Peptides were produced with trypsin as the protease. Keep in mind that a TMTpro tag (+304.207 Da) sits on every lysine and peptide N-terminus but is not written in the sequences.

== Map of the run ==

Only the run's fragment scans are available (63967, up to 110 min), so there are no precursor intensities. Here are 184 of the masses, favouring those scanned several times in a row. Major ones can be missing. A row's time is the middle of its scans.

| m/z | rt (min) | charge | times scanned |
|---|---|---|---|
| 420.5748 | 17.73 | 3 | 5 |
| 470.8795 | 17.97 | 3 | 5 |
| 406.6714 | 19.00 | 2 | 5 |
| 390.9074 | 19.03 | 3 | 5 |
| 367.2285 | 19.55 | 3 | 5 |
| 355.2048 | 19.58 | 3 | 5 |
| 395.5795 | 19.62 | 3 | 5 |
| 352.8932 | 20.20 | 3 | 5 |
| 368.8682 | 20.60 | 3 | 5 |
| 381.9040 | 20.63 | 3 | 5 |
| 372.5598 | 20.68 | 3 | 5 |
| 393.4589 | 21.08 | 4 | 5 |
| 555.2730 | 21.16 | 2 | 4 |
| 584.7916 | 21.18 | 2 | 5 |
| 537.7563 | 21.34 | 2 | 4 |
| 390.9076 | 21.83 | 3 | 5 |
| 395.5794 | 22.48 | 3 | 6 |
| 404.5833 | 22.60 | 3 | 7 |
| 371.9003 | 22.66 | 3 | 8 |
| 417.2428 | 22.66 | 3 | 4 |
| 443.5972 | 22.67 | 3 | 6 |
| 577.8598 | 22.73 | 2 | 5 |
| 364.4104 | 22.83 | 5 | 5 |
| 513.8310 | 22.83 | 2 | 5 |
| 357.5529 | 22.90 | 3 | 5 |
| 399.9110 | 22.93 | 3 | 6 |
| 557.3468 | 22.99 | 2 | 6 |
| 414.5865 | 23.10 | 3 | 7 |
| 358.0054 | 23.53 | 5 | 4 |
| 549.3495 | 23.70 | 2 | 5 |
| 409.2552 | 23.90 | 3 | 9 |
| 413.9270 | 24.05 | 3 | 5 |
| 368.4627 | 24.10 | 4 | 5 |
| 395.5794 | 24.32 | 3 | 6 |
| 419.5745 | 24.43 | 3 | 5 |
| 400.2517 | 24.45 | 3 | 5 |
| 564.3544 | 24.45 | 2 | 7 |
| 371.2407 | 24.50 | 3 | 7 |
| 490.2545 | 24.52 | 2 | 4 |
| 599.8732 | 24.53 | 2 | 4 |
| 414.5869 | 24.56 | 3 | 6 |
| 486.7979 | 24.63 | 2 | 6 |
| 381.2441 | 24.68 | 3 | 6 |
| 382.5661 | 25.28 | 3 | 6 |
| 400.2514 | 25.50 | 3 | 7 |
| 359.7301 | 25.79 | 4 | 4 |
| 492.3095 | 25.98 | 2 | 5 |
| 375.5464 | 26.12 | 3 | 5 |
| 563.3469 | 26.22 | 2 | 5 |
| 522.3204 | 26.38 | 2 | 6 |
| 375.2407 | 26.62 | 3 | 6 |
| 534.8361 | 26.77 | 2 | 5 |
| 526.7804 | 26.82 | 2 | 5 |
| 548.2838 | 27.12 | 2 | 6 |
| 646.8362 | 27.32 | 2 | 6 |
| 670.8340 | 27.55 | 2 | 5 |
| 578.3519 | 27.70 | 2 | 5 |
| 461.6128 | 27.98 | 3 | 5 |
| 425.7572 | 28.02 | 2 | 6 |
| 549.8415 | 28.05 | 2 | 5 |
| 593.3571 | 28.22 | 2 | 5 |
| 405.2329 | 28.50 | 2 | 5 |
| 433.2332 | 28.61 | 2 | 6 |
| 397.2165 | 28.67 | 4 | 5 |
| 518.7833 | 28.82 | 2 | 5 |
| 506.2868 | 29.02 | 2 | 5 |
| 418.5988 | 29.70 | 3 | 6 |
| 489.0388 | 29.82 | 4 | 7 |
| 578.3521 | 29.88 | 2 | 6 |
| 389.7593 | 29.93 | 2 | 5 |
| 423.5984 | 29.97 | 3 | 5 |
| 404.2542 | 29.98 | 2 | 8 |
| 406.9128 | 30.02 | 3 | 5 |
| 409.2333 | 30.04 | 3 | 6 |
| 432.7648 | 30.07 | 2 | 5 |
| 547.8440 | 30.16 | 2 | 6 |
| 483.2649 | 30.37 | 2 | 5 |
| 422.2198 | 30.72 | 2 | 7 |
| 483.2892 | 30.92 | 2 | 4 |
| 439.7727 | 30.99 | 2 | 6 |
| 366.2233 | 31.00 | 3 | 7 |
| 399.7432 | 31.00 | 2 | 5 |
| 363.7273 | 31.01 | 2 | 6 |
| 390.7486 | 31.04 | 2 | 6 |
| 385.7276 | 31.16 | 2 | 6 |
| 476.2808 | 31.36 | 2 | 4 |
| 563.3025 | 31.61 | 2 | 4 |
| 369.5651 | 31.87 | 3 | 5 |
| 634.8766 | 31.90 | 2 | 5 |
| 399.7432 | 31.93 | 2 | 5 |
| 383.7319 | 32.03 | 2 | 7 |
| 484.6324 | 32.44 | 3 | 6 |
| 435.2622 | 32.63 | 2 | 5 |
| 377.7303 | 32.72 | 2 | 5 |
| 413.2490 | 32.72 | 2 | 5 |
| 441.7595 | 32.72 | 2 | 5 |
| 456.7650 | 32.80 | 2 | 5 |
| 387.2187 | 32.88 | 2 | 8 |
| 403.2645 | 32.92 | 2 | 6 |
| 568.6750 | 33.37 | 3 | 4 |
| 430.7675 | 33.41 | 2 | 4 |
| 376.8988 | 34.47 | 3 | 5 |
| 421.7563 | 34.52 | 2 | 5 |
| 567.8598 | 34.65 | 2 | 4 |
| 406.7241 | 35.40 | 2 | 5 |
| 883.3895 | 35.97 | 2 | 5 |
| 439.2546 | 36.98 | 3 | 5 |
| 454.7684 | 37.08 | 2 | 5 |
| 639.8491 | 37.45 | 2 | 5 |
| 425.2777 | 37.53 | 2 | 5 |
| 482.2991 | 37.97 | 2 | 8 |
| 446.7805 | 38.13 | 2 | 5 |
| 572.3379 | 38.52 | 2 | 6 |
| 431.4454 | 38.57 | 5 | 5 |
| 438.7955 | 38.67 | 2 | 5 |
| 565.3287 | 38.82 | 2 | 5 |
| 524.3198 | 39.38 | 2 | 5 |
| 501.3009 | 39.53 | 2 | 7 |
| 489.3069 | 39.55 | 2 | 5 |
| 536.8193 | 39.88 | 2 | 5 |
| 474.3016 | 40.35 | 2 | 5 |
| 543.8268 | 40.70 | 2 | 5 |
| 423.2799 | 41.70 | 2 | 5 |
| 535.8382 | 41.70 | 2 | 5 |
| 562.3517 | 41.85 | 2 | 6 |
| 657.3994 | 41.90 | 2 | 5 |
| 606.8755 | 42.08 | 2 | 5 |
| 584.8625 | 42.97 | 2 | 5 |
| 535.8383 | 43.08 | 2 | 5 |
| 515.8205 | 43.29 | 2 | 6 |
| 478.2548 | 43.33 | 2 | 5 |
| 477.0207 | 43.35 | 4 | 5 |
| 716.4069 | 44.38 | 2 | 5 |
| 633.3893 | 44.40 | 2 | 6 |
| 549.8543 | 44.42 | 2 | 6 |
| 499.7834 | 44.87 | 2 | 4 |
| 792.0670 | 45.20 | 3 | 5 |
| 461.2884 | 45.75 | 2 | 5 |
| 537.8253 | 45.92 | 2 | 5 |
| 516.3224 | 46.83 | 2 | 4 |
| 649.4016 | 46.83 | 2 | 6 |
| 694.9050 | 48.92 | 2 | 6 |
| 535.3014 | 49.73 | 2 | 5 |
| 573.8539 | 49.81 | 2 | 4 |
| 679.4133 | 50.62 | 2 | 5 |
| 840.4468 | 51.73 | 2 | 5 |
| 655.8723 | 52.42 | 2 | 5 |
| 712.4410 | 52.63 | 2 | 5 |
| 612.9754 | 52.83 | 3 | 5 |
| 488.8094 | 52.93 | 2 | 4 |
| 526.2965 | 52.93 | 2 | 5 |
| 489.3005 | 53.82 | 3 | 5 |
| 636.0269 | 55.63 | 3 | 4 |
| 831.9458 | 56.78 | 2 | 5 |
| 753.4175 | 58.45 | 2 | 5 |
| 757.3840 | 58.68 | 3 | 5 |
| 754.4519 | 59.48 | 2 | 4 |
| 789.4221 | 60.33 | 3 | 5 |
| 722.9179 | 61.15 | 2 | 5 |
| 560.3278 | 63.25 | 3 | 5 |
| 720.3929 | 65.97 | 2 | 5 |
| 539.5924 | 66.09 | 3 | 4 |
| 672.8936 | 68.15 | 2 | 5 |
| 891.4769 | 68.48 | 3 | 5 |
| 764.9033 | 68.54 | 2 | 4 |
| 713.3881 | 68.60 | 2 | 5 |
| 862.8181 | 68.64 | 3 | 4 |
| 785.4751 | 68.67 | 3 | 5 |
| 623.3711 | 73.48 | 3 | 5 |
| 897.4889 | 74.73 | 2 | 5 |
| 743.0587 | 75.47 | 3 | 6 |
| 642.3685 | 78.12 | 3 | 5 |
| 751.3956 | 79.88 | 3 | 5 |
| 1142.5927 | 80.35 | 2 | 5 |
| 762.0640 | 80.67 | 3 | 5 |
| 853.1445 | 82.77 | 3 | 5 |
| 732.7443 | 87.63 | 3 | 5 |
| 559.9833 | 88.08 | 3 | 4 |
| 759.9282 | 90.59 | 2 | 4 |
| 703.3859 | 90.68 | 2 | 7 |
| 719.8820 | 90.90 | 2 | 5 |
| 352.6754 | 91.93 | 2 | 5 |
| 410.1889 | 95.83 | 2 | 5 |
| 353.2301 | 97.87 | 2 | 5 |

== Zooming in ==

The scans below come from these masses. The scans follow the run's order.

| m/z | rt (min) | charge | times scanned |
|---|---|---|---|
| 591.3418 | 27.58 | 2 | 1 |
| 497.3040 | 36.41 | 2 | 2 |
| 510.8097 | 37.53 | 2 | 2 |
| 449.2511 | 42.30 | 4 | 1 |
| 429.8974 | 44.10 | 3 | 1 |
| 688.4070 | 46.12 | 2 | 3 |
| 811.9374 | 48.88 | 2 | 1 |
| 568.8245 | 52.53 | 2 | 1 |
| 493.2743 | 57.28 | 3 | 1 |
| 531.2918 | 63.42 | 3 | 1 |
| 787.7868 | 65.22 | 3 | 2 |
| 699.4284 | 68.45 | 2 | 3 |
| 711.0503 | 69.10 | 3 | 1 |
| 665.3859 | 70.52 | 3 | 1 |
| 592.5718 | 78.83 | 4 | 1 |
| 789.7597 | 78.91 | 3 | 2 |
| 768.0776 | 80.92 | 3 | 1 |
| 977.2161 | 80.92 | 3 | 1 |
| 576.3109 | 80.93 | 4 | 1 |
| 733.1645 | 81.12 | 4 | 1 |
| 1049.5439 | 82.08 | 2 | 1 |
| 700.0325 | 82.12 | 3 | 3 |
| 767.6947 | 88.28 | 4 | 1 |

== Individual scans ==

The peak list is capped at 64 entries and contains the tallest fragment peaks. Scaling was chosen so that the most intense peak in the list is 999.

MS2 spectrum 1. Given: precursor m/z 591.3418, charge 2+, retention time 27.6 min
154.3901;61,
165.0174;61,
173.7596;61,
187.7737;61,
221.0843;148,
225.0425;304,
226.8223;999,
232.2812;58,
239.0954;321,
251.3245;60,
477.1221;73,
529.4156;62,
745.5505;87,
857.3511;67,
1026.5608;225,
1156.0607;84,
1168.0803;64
Annotation: no ion series assigned
Ranking: no peptide assigned

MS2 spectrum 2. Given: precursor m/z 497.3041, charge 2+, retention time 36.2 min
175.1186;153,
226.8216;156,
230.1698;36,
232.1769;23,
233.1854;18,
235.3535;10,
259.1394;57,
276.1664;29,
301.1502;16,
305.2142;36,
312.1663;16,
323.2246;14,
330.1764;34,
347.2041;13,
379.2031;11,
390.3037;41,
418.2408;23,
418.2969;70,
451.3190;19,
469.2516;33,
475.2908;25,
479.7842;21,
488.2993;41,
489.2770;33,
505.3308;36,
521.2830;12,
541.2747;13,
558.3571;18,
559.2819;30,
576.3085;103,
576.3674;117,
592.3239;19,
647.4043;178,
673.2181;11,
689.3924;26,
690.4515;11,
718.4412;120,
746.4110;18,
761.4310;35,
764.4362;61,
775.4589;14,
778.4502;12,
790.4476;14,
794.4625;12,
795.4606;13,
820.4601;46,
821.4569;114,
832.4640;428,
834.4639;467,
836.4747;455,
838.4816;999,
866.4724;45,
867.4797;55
Annotation:
y1 +R 175.1186
y2 +T 276.1664
y3 +A 347.2041
y4 +A 418.2408
y5 +A 489.2770
y6 +S 576.3085
b1 +I 418.2969
b2 +S 505.3308
b3 +A 576.3674
b4 +A 647.4043
b5 +A 718.4412
y2-NH3 259.1394
y3-NH3 330.1764
y6-NH3 559.2819
b3-H2O 558.3571
a1 390.3037
parent-H2O++ 488.2993
int SAAA 301.1502
tag ion 305.2142
Ranking:
1. ISAAATR | 95%

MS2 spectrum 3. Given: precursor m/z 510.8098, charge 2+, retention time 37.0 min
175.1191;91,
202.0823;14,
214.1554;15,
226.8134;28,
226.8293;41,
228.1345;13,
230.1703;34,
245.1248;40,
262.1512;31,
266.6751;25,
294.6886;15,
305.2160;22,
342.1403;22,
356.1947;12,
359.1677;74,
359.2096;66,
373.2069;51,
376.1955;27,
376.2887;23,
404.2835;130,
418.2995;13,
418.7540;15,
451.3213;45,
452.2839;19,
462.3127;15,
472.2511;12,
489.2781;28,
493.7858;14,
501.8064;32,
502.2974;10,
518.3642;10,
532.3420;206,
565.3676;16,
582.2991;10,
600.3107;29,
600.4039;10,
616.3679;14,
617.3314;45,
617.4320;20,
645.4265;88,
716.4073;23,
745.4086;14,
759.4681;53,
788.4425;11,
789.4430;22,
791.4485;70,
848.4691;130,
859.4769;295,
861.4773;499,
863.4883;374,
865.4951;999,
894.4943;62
Annotation:
y1 +R 175.1191
y2 +S 262.1512
y4 +GG 376.1955
y5 +L 489.2781
b2 +NL 532.3420
b3 +L 645.4265
b5 +GG 759.4681
y2-NH3 245.1248
y4-NH3 359.1677
y5-NH3 472.2511
a3 617.4320
parent-H2O++ 501.8064
parent-NH3++ 502.2974
tag ion 305.2160
Ranking:
1. NLLGGSR | 35%
2. another sequence or form | 65%

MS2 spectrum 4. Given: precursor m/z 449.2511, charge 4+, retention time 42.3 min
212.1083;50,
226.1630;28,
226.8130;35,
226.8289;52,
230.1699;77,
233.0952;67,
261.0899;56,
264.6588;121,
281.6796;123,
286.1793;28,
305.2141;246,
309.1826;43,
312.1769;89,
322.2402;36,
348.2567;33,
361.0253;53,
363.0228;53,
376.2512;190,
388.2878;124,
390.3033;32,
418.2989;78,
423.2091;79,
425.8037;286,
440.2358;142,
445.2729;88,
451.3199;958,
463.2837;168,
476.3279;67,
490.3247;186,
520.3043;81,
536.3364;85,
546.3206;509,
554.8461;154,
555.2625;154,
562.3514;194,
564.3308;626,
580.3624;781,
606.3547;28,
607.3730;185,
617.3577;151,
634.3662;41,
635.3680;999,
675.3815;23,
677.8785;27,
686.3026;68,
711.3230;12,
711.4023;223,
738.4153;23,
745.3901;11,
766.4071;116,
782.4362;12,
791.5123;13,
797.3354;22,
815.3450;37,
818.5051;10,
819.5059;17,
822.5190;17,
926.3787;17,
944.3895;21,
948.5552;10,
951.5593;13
Annotation:
y2 +HR 312.1769
y3 +Q 440.2358
y4 +D 555.2625
y5 +M 686.3026
y6 +E 815.3450
y7 +E 944.3895
b1 +I 418.2989
b2++ +K 425.8037
b3++ +E 490.3247
b4++ +E 554.8461
b6++ +MD 677.8785
y3-NH3 423.2091
y3-NH3++ 212.1083
y6-H2O 797.3354
y7-H2O 926.3787
a1 390.3033
tag ion 305.2141
Ranking:
1. IKEEMDQHR | 99%
Probably mixed in: ASTAMEK/3 at m/z 449.26, with y1 451.3199, b2 463.2837, b3 564.3308, y2 580.3624, b4 635.3680, y3 711.4023, b5 766.4071, y4 782.4362

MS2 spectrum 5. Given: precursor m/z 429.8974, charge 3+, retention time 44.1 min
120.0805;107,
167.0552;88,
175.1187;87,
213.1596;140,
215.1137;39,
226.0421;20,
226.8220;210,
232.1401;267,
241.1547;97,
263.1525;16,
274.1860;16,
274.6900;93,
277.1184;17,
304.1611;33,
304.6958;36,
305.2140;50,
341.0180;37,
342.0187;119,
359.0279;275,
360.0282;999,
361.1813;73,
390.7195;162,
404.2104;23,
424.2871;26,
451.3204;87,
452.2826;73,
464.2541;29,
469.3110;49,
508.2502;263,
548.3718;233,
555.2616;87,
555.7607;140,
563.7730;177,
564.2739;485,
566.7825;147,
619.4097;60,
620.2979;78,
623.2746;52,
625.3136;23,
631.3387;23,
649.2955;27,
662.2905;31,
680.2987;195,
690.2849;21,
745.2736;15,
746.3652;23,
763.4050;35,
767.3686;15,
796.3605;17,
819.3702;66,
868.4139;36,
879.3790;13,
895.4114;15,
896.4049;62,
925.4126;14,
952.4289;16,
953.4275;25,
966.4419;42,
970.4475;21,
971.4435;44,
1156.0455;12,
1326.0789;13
Annotation:
y1 +R 175.1187
y2 +G 232.1401
y3 +E 361.1813
y4 +F 508.2502
y5 +D 623.2746
y6 +G 680.2987
b1 +F 452.2826
b2++ +R 304.6958
b4++ +GD 390.7195
b5++ +F 464.2541
y2-NH3 215.1137
y6-H2O 662.2905
y7-NH3 819.3702
b4-NH3 763.4050
a1 424.2871
imm(F) 120.0805
tag ion 305.2140
Ranking:
1. FRGDFEGR | 99%

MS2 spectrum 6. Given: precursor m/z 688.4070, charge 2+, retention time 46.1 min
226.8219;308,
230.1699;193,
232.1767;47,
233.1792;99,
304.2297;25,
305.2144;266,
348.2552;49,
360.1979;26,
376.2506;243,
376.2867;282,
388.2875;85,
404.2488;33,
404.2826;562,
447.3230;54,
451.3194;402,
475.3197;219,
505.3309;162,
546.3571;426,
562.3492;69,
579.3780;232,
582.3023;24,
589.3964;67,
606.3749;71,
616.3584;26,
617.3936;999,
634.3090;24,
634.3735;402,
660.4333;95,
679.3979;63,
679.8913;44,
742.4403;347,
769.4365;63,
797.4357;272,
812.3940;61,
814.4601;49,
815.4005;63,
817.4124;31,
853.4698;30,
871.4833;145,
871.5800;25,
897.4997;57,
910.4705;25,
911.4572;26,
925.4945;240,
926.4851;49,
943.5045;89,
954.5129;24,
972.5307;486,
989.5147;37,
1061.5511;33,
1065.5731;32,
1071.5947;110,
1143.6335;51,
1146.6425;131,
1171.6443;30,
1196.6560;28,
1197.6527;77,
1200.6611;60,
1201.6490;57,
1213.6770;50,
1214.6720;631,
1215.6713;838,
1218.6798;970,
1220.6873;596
Annotation: no ion series assigned
Ranking: none found

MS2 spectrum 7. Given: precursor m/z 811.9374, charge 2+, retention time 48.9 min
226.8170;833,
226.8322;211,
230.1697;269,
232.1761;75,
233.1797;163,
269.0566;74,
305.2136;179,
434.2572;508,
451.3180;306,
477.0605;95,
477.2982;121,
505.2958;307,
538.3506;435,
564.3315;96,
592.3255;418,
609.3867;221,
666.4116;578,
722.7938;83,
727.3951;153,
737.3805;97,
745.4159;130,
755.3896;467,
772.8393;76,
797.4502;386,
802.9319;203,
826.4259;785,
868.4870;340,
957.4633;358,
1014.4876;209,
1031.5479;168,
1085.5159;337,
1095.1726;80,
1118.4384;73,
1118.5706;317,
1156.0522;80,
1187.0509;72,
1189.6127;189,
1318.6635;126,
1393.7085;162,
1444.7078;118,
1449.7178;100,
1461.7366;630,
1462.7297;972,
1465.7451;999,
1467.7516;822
Annotation:
y1 +K 451.3180
y2 +S 538.3506
y3 +A 609.3867
y4 +G 666.4116
y5 +M 797.4502
y6 +A 868.4870
y7 +Y 1031.5479
y8 +S 1118.5706
y9 +A 1189.6127
b1 +E 434.2572
b2 +A 505.2958
b3 +S 592.3255
b4 +Y 755.3896
b5 +A 826.4259
b6 +M 957.4633
b7 +G 1014.4876
b8 +A 1085.5159
b4-H2O 737.3805
a2 477.2982
a3 564.3315
a4 727.3951
parent-H2O++ 802.9319
tag ion 305.2136
Ranking:
1. EASYAMGASK | 99%

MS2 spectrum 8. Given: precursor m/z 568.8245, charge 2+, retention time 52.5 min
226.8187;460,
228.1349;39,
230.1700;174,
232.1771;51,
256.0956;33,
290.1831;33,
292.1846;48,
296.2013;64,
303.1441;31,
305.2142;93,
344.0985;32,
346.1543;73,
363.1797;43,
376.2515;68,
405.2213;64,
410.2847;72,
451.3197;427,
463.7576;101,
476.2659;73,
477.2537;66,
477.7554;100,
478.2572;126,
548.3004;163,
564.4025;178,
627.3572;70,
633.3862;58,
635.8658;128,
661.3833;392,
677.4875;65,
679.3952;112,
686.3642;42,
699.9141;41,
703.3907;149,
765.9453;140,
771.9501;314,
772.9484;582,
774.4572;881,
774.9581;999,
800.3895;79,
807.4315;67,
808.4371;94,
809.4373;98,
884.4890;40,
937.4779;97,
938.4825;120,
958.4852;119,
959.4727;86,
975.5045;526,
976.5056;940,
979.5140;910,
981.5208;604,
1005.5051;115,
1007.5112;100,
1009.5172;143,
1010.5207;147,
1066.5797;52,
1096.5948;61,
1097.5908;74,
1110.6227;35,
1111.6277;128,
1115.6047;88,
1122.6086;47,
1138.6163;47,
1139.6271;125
Annotation:
y3 +MGR 363.1797
y4 +I 476.2659
y6 +NI 703.3907
b2 +EN 548.3004
b3 +I 661.3833
b4 +I 774.4572
y3-NH3 346.1543
y6-NH3 686.3642
a3 633.3862
tag ion 305.2142
Ranking:
1. ENIIMGR | 85%
2. another sequence or form | 15%

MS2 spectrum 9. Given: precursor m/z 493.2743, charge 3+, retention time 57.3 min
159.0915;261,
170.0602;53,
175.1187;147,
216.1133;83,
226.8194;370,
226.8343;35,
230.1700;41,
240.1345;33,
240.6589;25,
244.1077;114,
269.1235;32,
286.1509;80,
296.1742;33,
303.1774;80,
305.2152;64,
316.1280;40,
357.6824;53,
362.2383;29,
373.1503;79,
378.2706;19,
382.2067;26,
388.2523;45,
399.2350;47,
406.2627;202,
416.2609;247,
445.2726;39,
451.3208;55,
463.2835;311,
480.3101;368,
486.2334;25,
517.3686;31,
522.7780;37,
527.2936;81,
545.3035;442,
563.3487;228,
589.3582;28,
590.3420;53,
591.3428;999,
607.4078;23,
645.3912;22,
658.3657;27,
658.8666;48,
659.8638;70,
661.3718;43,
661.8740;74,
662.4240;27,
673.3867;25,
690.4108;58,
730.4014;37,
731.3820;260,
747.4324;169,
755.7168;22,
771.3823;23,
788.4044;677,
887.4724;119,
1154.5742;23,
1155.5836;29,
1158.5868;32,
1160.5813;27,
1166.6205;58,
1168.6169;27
Annotation:
y1 +R 175.1187
y2 +Q 303.1774
y3 +L 416.2609
y4 +E 545.3035
y5 +W 731.3820
y6 +G 788.4044
y7 +V 887.4724
b1 +T 406.2627
b2 +G 463.2835
b3 +Q 591.3428
b4 +V 690.4108
b5 +G 747.4324
y2-NH3 286.1509
y3-NH3 399.2350
y4-H2O 527.2936
y5-NH3++ 357.6824
y6-NH3 771.3823
b2-H2O 445.2726
b4-NH3 673.3867
b5-NH3 730.4014
a1 378.2706
a3 563.3487
int GW-CO 216.1133
int GW 244.1077
int WE 316.1280
int GWE 373.1503
int GWEL 486.2334
imm(W) 159.0915
tag ion 305.2152
Ranking:
1. TGQVGWELQR | 99%

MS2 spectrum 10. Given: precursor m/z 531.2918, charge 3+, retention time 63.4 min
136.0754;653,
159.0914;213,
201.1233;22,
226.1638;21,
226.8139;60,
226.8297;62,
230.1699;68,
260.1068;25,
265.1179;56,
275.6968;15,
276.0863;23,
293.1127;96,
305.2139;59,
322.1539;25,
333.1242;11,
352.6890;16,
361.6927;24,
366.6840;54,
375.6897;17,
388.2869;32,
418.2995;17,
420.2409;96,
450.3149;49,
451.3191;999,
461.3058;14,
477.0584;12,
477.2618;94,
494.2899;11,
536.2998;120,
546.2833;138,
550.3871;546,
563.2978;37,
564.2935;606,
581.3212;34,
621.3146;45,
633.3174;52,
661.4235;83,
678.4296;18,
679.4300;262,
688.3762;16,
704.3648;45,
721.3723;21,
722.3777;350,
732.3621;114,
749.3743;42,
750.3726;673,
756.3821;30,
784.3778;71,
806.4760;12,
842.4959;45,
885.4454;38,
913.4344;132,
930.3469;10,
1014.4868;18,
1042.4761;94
Annotation:
y1 +K 451.3191
y1++ 226.1638
y2 +V 550.3871
y2++ 275.6968
y3 +E 679.4300
y4 +Y 842.4959
b1 +D 420.2409
b2 +G 477.2618
b3 +S 564.2935
b4 +W 750.3726
b5 +Y 913.4344
b6 +E 1042.4761
y3-H2O 661.4235
b3-H2O 546.2833
b4-H2O 732.3621
a3 536.2998
a4 722.3777
a5 885.4454
a6 1014.4868
int YE-CO 265.1179
int YE 293.1127
imm(Y) 136.0754
imm(W) 159.0914
tag ion 305.2139
Ranking:
1. DGSWYEVK | 99%

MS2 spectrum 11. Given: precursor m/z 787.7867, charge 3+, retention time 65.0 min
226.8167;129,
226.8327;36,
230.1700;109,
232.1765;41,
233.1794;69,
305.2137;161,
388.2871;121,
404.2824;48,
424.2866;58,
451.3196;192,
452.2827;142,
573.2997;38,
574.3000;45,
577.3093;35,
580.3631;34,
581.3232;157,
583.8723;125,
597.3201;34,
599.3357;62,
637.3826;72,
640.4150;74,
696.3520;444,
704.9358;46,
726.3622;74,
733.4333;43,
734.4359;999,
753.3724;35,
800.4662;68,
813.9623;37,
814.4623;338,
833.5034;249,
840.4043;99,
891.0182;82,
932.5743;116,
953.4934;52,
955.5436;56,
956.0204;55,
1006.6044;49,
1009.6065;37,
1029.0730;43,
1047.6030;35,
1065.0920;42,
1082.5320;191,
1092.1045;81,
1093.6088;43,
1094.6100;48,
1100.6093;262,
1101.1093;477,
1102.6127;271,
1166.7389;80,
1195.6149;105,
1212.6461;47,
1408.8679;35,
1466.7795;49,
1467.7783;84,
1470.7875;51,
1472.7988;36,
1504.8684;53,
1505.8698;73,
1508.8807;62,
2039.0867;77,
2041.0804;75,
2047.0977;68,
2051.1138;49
Annotation:
y1 +K 451.3196
y2 +E 580.3631
y3 +G 637.3826
y4 +P 734.4359
y5 +K 1166.7389
y5++ 583.8723
y6++ +I 640.4150
y7 +E 1408.8679
y7++ 704.9358
y10++ +GSI 833.5034
y11++ +N(deam) 891.0182
y12++ +E 955.5436
b1 +F 452.2827
b2 +E 581.3232
b3 +N(deam) 696.3520
b4 +G 753.3724
b5 +S 840.4043
b6 +I 953.4934
b7 +E 1082.5320
b8 +I 1195.6149
b9++ +K 814.4623
b12++ +PGE 956.0204
a1 424.2866
tag ion 305.2137
Ranking:
1. FEN(deam)GSIEIKPGEK | 99%

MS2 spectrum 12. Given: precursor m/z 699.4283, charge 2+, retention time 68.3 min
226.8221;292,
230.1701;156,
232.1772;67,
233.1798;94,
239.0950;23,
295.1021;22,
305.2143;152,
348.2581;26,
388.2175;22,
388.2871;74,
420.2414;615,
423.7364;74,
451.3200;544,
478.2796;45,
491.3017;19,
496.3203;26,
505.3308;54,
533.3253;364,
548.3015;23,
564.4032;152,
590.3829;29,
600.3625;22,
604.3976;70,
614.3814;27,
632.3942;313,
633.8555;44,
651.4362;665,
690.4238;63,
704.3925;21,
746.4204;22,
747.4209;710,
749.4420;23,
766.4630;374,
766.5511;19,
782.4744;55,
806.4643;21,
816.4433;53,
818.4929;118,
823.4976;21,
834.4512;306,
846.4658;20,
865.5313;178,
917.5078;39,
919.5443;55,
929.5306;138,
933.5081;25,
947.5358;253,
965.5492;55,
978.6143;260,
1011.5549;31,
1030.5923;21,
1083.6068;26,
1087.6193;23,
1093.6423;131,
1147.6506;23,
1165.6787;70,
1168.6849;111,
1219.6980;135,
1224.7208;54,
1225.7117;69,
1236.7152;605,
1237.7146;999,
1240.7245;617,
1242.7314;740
Annotation:
y1 +K 451.3200
y2 +L 564.4032
y3 +S 651.4362
y4 +D 766.4630
y5 +V 865.5313
y6 +L 978.6143
b1 +D 420.2414
b2 +L 533.3253
b3 +V 632.3942
b4 +D 747.4209
b5 +S 834.4512
b6 +L 947.5358
y4-NH3 749.4420
b3-H2O 614.3814
b5-H2O 816.4433
b6-H2O 929.5306
a2 505.3308
a3 604.3976
a6 919.5443
parent-H2O++ 690.4238
tag ion 305.2143
Ranking:
1. DLVDSLK | 99%

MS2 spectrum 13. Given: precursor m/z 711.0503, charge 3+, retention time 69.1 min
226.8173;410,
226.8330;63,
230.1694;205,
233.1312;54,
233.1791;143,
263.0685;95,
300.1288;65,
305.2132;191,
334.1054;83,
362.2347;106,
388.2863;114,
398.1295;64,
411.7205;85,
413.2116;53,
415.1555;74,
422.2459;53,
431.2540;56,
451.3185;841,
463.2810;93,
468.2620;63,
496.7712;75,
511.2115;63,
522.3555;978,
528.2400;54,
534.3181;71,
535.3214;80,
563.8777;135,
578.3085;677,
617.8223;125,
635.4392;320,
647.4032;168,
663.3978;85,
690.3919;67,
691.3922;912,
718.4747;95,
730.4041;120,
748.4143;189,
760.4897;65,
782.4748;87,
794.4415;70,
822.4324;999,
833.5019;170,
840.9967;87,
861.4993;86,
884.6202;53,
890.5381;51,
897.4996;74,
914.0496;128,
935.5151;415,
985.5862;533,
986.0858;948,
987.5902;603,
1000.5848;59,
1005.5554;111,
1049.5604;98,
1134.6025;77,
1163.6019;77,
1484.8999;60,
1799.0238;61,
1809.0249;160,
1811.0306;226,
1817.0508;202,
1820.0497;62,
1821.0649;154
Annotation:
y1 +K 451.3185
y2 +A 522.3555
y3 +L 635.4392
y4 +M(ox) 782.4748
y5 +D 897.4996
b1 +G 362.2347
b2 +T 463.2810
b3 +D 578.3085
b4 +I 691.3922
b5 +M 822.4324
b6 +L 935.5151
b8 +GG 1049.5604
b9 +N 1163.6019
y4-CH4SO 718.4747
y5-CH4SO 833.5019
a4 663.3978
a5 794.4415
int DM(ox) 263.0685
int GGNA 300.1288
int ADM(ox) 334.1054
tag ion 305.2132
Ranking:
1. GTDIMLGGNADM(ox)LAK | 99%

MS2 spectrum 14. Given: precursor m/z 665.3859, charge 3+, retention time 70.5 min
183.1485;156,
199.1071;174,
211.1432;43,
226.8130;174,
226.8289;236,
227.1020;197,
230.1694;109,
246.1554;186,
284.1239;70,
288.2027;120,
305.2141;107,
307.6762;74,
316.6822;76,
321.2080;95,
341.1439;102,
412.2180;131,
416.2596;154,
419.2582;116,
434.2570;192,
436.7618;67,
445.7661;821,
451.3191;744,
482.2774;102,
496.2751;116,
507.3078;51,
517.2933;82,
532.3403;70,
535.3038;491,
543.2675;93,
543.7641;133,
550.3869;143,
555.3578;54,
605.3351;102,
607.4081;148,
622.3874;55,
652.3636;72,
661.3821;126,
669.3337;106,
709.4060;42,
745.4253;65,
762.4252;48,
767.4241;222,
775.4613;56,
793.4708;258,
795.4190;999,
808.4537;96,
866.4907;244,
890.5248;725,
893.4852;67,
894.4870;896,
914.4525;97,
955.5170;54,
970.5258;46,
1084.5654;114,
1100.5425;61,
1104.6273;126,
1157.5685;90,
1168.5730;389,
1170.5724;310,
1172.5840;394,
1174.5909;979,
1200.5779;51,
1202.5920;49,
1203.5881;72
Annotation:
y1 +K 451.3191
y2 +V 550.3869
y3 +G 607.4081
y5 +EG 793.4708
y6 +P 890.5248
y6++ 445.7661
b1 +E 434.2570
b2 +T 535.3038
b4 +PY 795.4190
b5 +V 894.4870
b7 +PI 1104.6273
y5-H2O 775.4613
y6-H2O++ 436.7618
b2-H2O 517.2933
a2 507.3078
a4 767.4241
a5 866.4907
int PI-CO 183.1485
int TP 199.1071
int PI 211.1432
int PE 227.1020
int PEG 284.1239
int PEGG 341.1439
tag ion 305.2141
Ranking:
1. ETPYVPIPEGGVK | 99%
Probably mixed in: NIEFFEAR/2 at m/z 665.36, with y2 246.1554, b2 532.3403, b3 661.3821, y5 669.3337, b4 808.4537, b5 955.5170, b6 1084.5654

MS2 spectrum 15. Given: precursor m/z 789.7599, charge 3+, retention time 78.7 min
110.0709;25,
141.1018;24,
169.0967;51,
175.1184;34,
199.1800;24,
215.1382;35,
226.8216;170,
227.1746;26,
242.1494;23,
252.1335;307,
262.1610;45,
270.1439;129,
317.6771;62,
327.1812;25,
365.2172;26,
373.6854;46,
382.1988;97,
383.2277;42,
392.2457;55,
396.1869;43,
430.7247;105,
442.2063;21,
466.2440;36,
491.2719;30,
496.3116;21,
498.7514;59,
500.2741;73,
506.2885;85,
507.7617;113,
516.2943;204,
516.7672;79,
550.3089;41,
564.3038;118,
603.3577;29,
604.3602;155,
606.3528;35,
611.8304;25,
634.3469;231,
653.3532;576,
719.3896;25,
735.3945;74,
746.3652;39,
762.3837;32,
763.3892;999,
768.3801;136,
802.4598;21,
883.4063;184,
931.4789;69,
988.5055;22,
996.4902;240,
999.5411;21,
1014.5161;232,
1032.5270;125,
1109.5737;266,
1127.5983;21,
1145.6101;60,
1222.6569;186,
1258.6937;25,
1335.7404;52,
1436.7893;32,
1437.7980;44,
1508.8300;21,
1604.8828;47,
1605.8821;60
Annotation:
y1 +R 175.1184
y4 +PML 516.2943
y5 +H 653.3532
y5++ 327.1812
y6 +D 768.3801
y7 +D 883.4063
y7++ 442.2063
y8 +I 996.4902
y8++ 498.7514
y9 +L 1109.5737
y10 +L 1222.6569
y10++ 611.8304
y11 +I 1335.7404
y12 +T 1436.7893
y14 +PA 1604.8828
y17++ +NQE 988.5055
b1 +S 392.2457
b2 +N 506.2885
b3 +Q 634.3469
b4 +E 763.3892
b6 +PA 931.4789
b7 +T 1032.5270
b8 +I 1145.6101
b9 +L 1258.6937
b4-NH3 746.3652
b7-H2O 1014.5161
b8-H2O 1127.5983
a3 606.3528
a4 735.3945
int PA-CO 141.1018
int PA 169.0967
int IL-CO 199.1800
int TI 215.1382
int IL 227.1746
int PAT-H2O 252.1335
int PAT 270.1439
int PATI 383.2277
int PATIL 496.3116
imm(H) 110.0709
y12 M+1 1437.7980
y14 M+1 1605.8821
Ranking:
1. SNQEPATILLIDDHPMLR | 99%

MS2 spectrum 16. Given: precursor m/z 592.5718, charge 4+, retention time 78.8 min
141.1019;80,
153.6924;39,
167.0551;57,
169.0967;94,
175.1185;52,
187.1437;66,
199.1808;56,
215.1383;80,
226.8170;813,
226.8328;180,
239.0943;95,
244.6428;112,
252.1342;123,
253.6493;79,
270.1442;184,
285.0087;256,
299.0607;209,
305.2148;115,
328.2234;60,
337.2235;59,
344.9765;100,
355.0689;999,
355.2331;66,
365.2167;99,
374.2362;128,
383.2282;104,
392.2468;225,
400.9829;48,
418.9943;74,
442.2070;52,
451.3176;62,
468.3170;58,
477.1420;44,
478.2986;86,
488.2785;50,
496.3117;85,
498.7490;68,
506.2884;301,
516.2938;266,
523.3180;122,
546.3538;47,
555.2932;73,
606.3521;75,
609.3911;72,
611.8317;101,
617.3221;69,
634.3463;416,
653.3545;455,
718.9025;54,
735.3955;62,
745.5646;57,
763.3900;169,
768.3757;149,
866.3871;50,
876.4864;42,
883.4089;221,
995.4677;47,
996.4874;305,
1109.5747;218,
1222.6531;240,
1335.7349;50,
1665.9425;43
The same neutral mass as scan 15, at another charge and at about the same time. Recurring here: scan 15's y7, y7++, y8, y8++, y9, y10, y10++ and y11.
Annotation:
y1 +R 175.1185
y4 +PML 516.2938
y5 +H 653.3545
y6 +D 768.3757
y7 +D 883.4089
y7++ 442.2070
y8 +I 996.4874
y8++ 498.7490
y9 +L 1109.5747
y9++ 555.2932
y10 +L 1222.6531
y10++ 611.8317
y11 +I 1335.7349
y12++ +T 718.9025
b1 +S 392.2468
b2 +N 506.2884
b3 +Q 634.3463
b4 +E 763.3900
y7-NH3 866.3871
b2-H2O 488.2785
b3-NH3 617.3221
a2 478.2986
a3 606.3521
a4 735.3955
int PA-CO 141.1019
int PA 169.0967
int TI-CO 187.1437
int TI 215.1383
int PAT-H2O 252.1342
int PAT 270.1442
int TIL 328.2234
int PATI 383.2282
int PATIL 496.3117
int PATILL 609.3911
tag ion 305.2148
Ranking:
1. SNQEPATILLIDDHPMLR | 99%

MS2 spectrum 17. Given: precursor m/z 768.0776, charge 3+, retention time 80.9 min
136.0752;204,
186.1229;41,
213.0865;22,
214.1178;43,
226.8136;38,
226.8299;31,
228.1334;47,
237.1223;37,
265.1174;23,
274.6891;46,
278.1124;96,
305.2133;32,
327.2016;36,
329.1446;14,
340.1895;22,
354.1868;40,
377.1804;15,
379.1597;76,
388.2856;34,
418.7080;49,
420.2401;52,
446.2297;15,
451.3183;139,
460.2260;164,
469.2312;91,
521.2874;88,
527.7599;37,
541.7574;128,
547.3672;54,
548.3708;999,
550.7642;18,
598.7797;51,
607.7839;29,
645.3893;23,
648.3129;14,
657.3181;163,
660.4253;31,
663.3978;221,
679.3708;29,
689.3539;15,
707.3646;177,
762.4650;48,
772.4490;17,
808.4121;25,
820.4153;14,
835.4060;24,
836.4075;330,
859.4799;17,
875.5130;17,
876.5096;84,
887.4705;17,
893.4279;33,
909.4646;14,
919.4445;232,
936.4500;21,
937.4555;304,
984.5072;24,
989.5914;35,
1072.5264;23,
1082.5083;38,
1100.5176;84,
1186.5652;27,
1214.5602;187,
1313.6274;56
Annotation:
y1 +K 451.3183
y2 +P 548.3708
y2++ 274.6891
y3 +D 663.3978
y4 +V 762.4650
y5 +N 876.5096
y6 +L 989.5914
b1 +D 420.2401
b2 +T 521.2874
b3 +W 707.3646
b4 +E 836.4075
b5 +T 937.4555
b6 +Y 1100.5176
b7 +N 1214.5602
b8 +V 1313.6274
y3-H2O 645.3893
y5-NH3 859.4799
b3-H2O 689.3539
b5-H2O 919.4445
b6-H2O 1082.5083
a3 679.3708
a4 808.4121
a5 909.4646
a6 1072.5264
a7 1186.5652
int NV-CO 186.1229
int DP 213.0865
int NV 214.1178
int LN 228.1334
int TY-CO 237.1223
int TY 265.1174
int YN 278.1124
int NVL 327.2016
int NVD 329.1446
int YNV 377.1804
int TYN 379.1597
imm(Y) 136.0752
tag ion 305.2133
Ranking:
1. DTWETYNVLNVDPK | 99%

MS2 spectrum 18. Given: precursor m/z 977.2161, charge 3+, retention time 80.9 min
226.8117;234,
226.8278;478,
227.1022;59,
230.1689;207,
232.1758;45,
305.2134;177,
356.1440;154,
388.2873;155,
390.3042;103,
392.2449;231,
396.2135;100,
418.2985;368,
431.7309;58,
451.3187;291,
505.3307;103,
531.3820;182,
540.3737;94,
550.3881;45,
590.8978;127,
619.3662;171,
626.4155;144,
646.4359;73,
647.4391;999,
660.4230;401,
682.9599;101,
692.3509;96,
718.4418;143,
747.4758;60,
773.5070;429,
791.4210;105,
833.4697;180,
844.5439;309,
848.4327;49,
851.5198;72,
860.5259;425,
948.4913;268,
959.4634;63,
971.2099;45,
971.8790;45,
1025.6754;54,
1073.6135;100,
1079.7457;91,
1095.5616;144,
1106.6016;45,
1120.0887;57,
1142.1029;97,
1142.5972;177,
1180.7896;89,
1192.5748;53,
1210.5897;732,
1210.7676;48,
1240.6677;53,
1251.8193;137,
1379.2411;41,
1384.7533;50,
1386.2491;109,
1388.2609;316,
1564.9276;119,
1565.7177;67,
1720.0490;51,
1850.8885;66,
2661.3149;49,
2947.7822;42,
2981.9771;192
Annotation:
y1 +K 451.3187
y2 +V 550.3881
y3 +P 647.4391
y4 +K 1079.7457
y4++ 540.3737
y5 +T 1180.7896
y5++ 590.8978
y6 +A 1251.8193
y6++ 626.4155
y7++ +L 682.9599
y8++ +E 747.4758
y10 +PE 1720.0490
y10++ 860.5259
y14++ 1106.6016
b1 +S 392.2449
b2 +I 505.3307
b3 +N 619.3662
b4 +V 718.4418
b5 +D 833.4697
b6 +D 948.4913
b7 +F 1095.5616
b8 +D 1210.5897
b11 +PEE 1565.7177
b14 +LAT 1850.8885
b15++ +K 1142.1029
y10-H2O++ 851.5198
b8-H2O 1192.5748
parent-H2O+++ 971.2099
int PE 227.1022
int PEE 356.1440
tag ion 305.2134
b15++ M+1 1142.5972
Ranking:
1. SINVDDFDPEELATKPVK | 99%

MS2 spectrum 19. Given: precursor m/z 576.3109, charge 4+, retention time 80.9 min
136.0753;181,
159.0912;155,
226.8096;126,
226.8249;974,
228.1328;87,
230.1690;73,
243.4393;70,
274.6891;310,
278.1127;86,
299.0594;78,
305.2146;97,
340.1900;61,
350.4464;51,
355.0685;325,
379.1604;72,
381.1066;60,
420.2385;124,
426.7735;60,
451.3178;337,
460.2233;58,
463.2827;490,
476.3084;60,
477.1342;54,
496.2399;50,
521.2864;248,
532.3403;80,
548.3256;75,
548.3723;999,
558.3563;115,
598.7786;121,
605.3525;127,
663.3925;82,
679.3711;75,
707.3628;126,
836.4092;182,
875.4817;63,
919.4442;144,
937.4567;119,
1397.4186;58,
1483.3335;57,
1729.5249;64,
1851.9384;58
The same neutral mass as scan 17, in a different charge state and at about the same time. Recurring here: scan 17's b2, b3, b4, b5, y1, y2, y2++ and y3.
Annotation:
y1 +K 451.3178
y2 +P 548.3723
y2++ 274.6891
y3 +D 663.3925
b1 +D 420.2385
b2 +T 521.2864
b3 +W 707.3628
b4 +E 836.4092
b5 +T 937.4567
b5-H2O 919.4442
a3 679.3711
int LN 228.1328
int YN 278.1127
int TYN 379.1604
imm(Y) 136.0753
imm(W) 159.0912
tag ion 305.2146
Ranking:
1. DTWETYNVLNVDPK | 99%

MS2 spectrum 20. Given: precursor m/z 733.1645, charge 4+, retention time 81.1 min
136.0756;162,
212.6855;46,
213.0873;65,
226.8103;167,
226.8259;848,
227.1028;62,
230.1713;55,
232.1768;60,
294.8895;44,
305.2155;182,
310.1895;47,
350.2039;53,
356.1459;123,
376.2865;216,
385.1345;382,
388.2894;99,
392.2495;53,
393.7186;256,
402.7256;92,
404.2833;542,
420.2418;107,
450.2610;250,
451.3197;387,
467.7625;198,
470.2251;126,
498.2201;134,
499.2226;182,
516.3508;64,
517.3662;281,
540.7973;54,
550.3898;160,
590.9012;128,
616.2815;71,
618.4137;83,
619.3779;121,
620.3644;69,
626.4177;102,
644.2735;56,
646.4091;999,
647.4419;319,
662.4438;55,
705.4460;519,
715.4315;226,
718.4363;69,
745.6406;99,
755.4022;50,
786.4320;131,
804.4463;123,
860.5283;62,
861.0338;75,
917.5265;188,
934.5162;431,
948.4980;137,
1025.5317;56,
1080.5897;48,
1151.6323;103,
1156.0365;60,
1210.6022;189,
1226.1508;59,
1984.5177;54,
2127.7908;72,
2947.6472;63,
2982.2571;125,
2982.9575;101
Same neutral mass as scan 18, at another charge and at about the same time. The peaks in common include scan 18's b6, b8, y1, y2, y3, y5++, y6++ and y10++.
Annotation:
y1 +K 451.3197
y2 +V 550.3898
y3 +P 647.4419
y5++ +TK 590.9012
y6++ +A 626.4177
y10++ 860.5283
b1 +S 392.2495
b3 +IN 619.3779
b4 +V 718.4363
b6 +DD 948.4980
b8 +FD 1210.6022
tag ion 305.2155
y10++ M+1 861.0338
Ranking:
1. SINVDDFDPEELATKPVK | 99%

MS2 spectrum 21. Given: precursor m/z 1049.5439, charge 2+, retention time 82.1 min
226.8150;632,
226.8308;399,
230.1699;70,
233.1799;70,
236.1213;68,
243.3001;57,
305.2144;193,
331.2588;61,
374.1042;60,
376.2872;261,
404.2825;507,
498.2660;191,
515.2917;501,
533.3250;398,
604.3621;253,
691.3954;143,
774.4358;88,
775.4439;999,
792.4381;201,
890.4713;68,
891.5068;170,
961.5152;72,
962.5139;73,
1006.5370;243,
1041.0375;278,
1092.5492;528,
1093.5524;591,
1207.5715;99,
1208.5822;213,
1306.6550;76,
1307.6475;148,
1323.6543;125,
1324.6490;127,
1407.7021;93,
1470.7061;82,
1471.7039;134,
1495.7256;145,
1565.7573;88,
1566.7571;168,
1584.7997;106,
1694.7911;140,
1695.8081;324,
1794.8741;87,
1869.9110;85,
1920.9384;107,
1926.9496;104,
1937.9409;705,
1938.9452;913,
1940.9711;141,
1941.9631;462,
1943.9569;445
Annotation:
y5 515.2917
y7 +FI 775.4439
y8 +D 890.4713
y9 +A 961.5152
y10 +M 1092.5492
y11 +D 1207.5715
y12 +V 1306.6550
y13 +T 1407.7021
y15 +AS 1565.7573
y16 +E 1694.7911
b1 +V 404.2825
b2 +E 533.3250
b3 +A 604.3621
b4 +S 691.3954
b5 +T 792.4381
b6 +V 891.5068
b7 +D 1006.5370
b10 +MAD 1323.6543
b11 +F 1470.7061
y5-NH3 498.2660
b5-H2O 774.4358
a1 376.2872
parent-NH3++ 1041.0375
tag ion 305.2144
y9 M+1 962.5139
y10 M+1 1093.5524
b10 M+1 1324.6490
b11 M+1 1471.7039
Ranking:
1. VEASTVDMADFIPATAR | 99%

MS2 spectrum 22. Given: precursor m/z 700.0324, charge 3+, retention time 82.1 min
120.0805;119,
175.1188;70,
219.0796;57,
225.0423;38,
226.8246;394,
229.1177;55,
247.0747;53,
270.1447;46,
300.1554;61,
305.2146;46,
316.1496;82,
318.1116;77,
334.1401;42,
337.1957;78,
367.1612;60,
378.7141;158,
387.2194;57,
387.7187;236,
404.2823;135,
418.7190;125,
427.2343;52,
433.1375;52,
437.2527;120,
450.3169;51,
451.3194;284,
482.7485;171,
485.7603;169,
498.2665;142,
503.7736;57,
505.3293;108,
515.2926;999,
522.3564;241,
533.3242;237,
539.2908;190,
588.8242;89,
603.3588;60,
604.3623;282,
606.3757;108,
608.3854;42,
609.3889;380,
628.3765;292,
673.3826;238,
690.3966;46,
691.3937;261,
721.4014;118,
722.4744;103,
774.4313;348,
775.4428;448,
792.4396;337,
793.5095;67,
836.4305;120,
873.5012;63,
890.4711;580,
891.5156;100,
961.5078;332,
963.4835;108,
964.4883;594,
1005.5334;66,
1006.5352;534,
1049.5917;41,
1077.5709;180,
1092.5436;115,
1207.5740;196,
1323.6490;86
Same neutral mass as scan 21, at another charge and at about the same time. Recurring here: that scan's b7, b10, y5, y7, y8, y9, y10 and y11.
Annotation:
y1 +R 175.1188
y5 515.2926
y6 +I 628.3765
y7 +F 775.4428
y8 +D 890.4711
y9 +A 961.5078
y10 +M 1092.5436
y11 +D 1207.5740
b1 +V 404.2823
b2 +E 533.3242
b3 +A 604.3623
b4 +S 691.3937
b5 +T 792.4396
b6 +V 891.5156
b7 +D 1006.5352
b10 +MAD 1323.6490
y5-NH3 498.2665
b4-H2O 673.3826
b5-H2O 774.4313
b6-H2O 873.5012
a2 505.3293
int DM-CO 219.0796
int DM 247.0747
int PAT 270.1447
int TVD 316.1496
int DMA 318.1116
int ADF 334.1401
int DMAD 433.1375
imm(F) 120.0805
tag ion 305.2146
Ranking:
1. VEASTVDMADFIPATAR | 99%

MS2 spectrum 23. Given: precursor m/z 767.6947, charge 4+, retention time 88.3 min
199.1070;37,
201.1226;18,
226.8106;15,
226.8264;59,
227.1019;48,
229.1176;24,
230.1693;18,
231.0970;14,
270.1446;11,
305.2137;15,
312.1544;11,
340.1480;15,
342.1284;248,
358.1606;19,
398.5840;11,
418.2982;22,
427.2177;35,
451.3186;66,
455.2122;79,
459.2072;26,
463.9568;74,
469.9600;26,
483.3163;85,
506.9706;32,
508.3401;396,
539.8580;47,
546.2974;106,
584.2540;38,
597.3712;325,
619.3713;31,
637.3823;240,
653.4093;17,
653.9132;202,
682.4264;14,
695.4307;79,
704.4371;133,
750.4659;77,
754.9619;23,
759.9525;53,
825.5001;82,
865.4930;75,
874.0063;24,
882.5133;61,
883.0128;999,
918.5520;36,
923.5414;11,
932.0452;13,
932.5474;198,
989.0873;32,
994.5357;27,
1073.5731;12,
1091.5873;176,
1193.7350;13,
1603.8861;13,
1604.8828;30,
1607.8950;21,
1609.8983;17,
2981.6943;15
Annotation:
y1 +K 451.3186
y2 +G 508.3401
y3 +E 637.3823
y4 +L 750.4659
y5 +D 865.4930
y6 +E 994.5357
y7 +P 1091.5873
y7++ 546.2974
b1 +I 418.2982
b3++ +KD 483.3163
b4++ +L 539.8580
b5 +D 1193.7350
b5++ 597.3712
b6++ +I 653.9132
b7++ +T 704.4371
b9++ +EL 825.5001
b10++ +D 883.0128
b11++ +V 932.5474
b12++ +L 989.0873
y3-H2O 619.3713
y7-H2O 1073.5731
b7-H2O++ 695.4307
b8-H2O++ 759.9525
b10-H2O++ 874.0063
b11-H2O++ 923.5414
int PE-CO 199.1070
int DL-CO 201.1226
int PE 227.1019
int DL 229.1176
int TE 231.0970
int ELD-H2O 340.1480
int PED 342.1284
int ELD 358.1606
int LPED 455.2122
int DITE 459.2072
int PEDLE 584.2540
tag ion 305.2137
Ranking:
1. IKDLDITELDVLPEDLEGK | 99%

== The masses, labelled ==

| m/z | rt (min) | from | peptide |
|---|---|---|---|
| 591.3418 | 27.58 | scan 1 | unknown |
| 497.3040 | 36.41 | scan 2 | ISAAATR |
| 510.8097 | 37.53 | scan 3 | NLLGGSR (only a guess) |
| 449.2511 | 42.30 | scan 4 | IKEEMDQHR |
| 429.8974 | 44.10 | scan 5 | FRGDFEGR |
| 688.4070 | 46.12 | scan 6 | unknown |
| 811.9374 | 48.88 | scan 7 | EASYAMGASK |
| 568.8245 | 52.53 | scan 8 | ENIIMGR |
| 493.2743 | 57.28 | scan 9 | TGQVGWELQR |
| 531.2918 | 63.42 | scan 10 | DGSWYEVK |
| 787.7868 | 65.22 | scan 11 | FEN(deam)GSIEIKPGEK |
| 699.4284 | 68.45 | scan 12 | DLVDSLK |
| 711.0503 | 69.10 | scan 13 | GTDIMLGGNADM(ox)LAK |
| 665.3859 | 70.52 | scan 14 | ETPYVPIPEGGVK |
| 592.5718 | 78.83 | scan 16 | SNQEPATILLIDDHPMLR |
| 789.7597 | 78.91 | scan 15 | SNQEPATILLIDDHPMLR |
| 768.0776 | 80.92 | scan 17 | DTWETYNVLNVDPK |
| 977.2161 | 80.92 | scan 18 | SINVDDFDPEELATKPVK |
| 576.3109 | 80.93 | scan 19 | DTWETYNVLNVDPK |
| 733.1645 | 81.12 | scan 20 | SINVDDFDPEELATKPVK |
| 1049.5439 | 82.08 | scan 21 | VEASTVDMADFIPATAR |
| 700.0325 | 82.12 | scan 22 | VEASTVDMADFIPATAR |
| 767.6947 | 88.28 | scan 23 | IKDLDITELDVLPEDLEGK |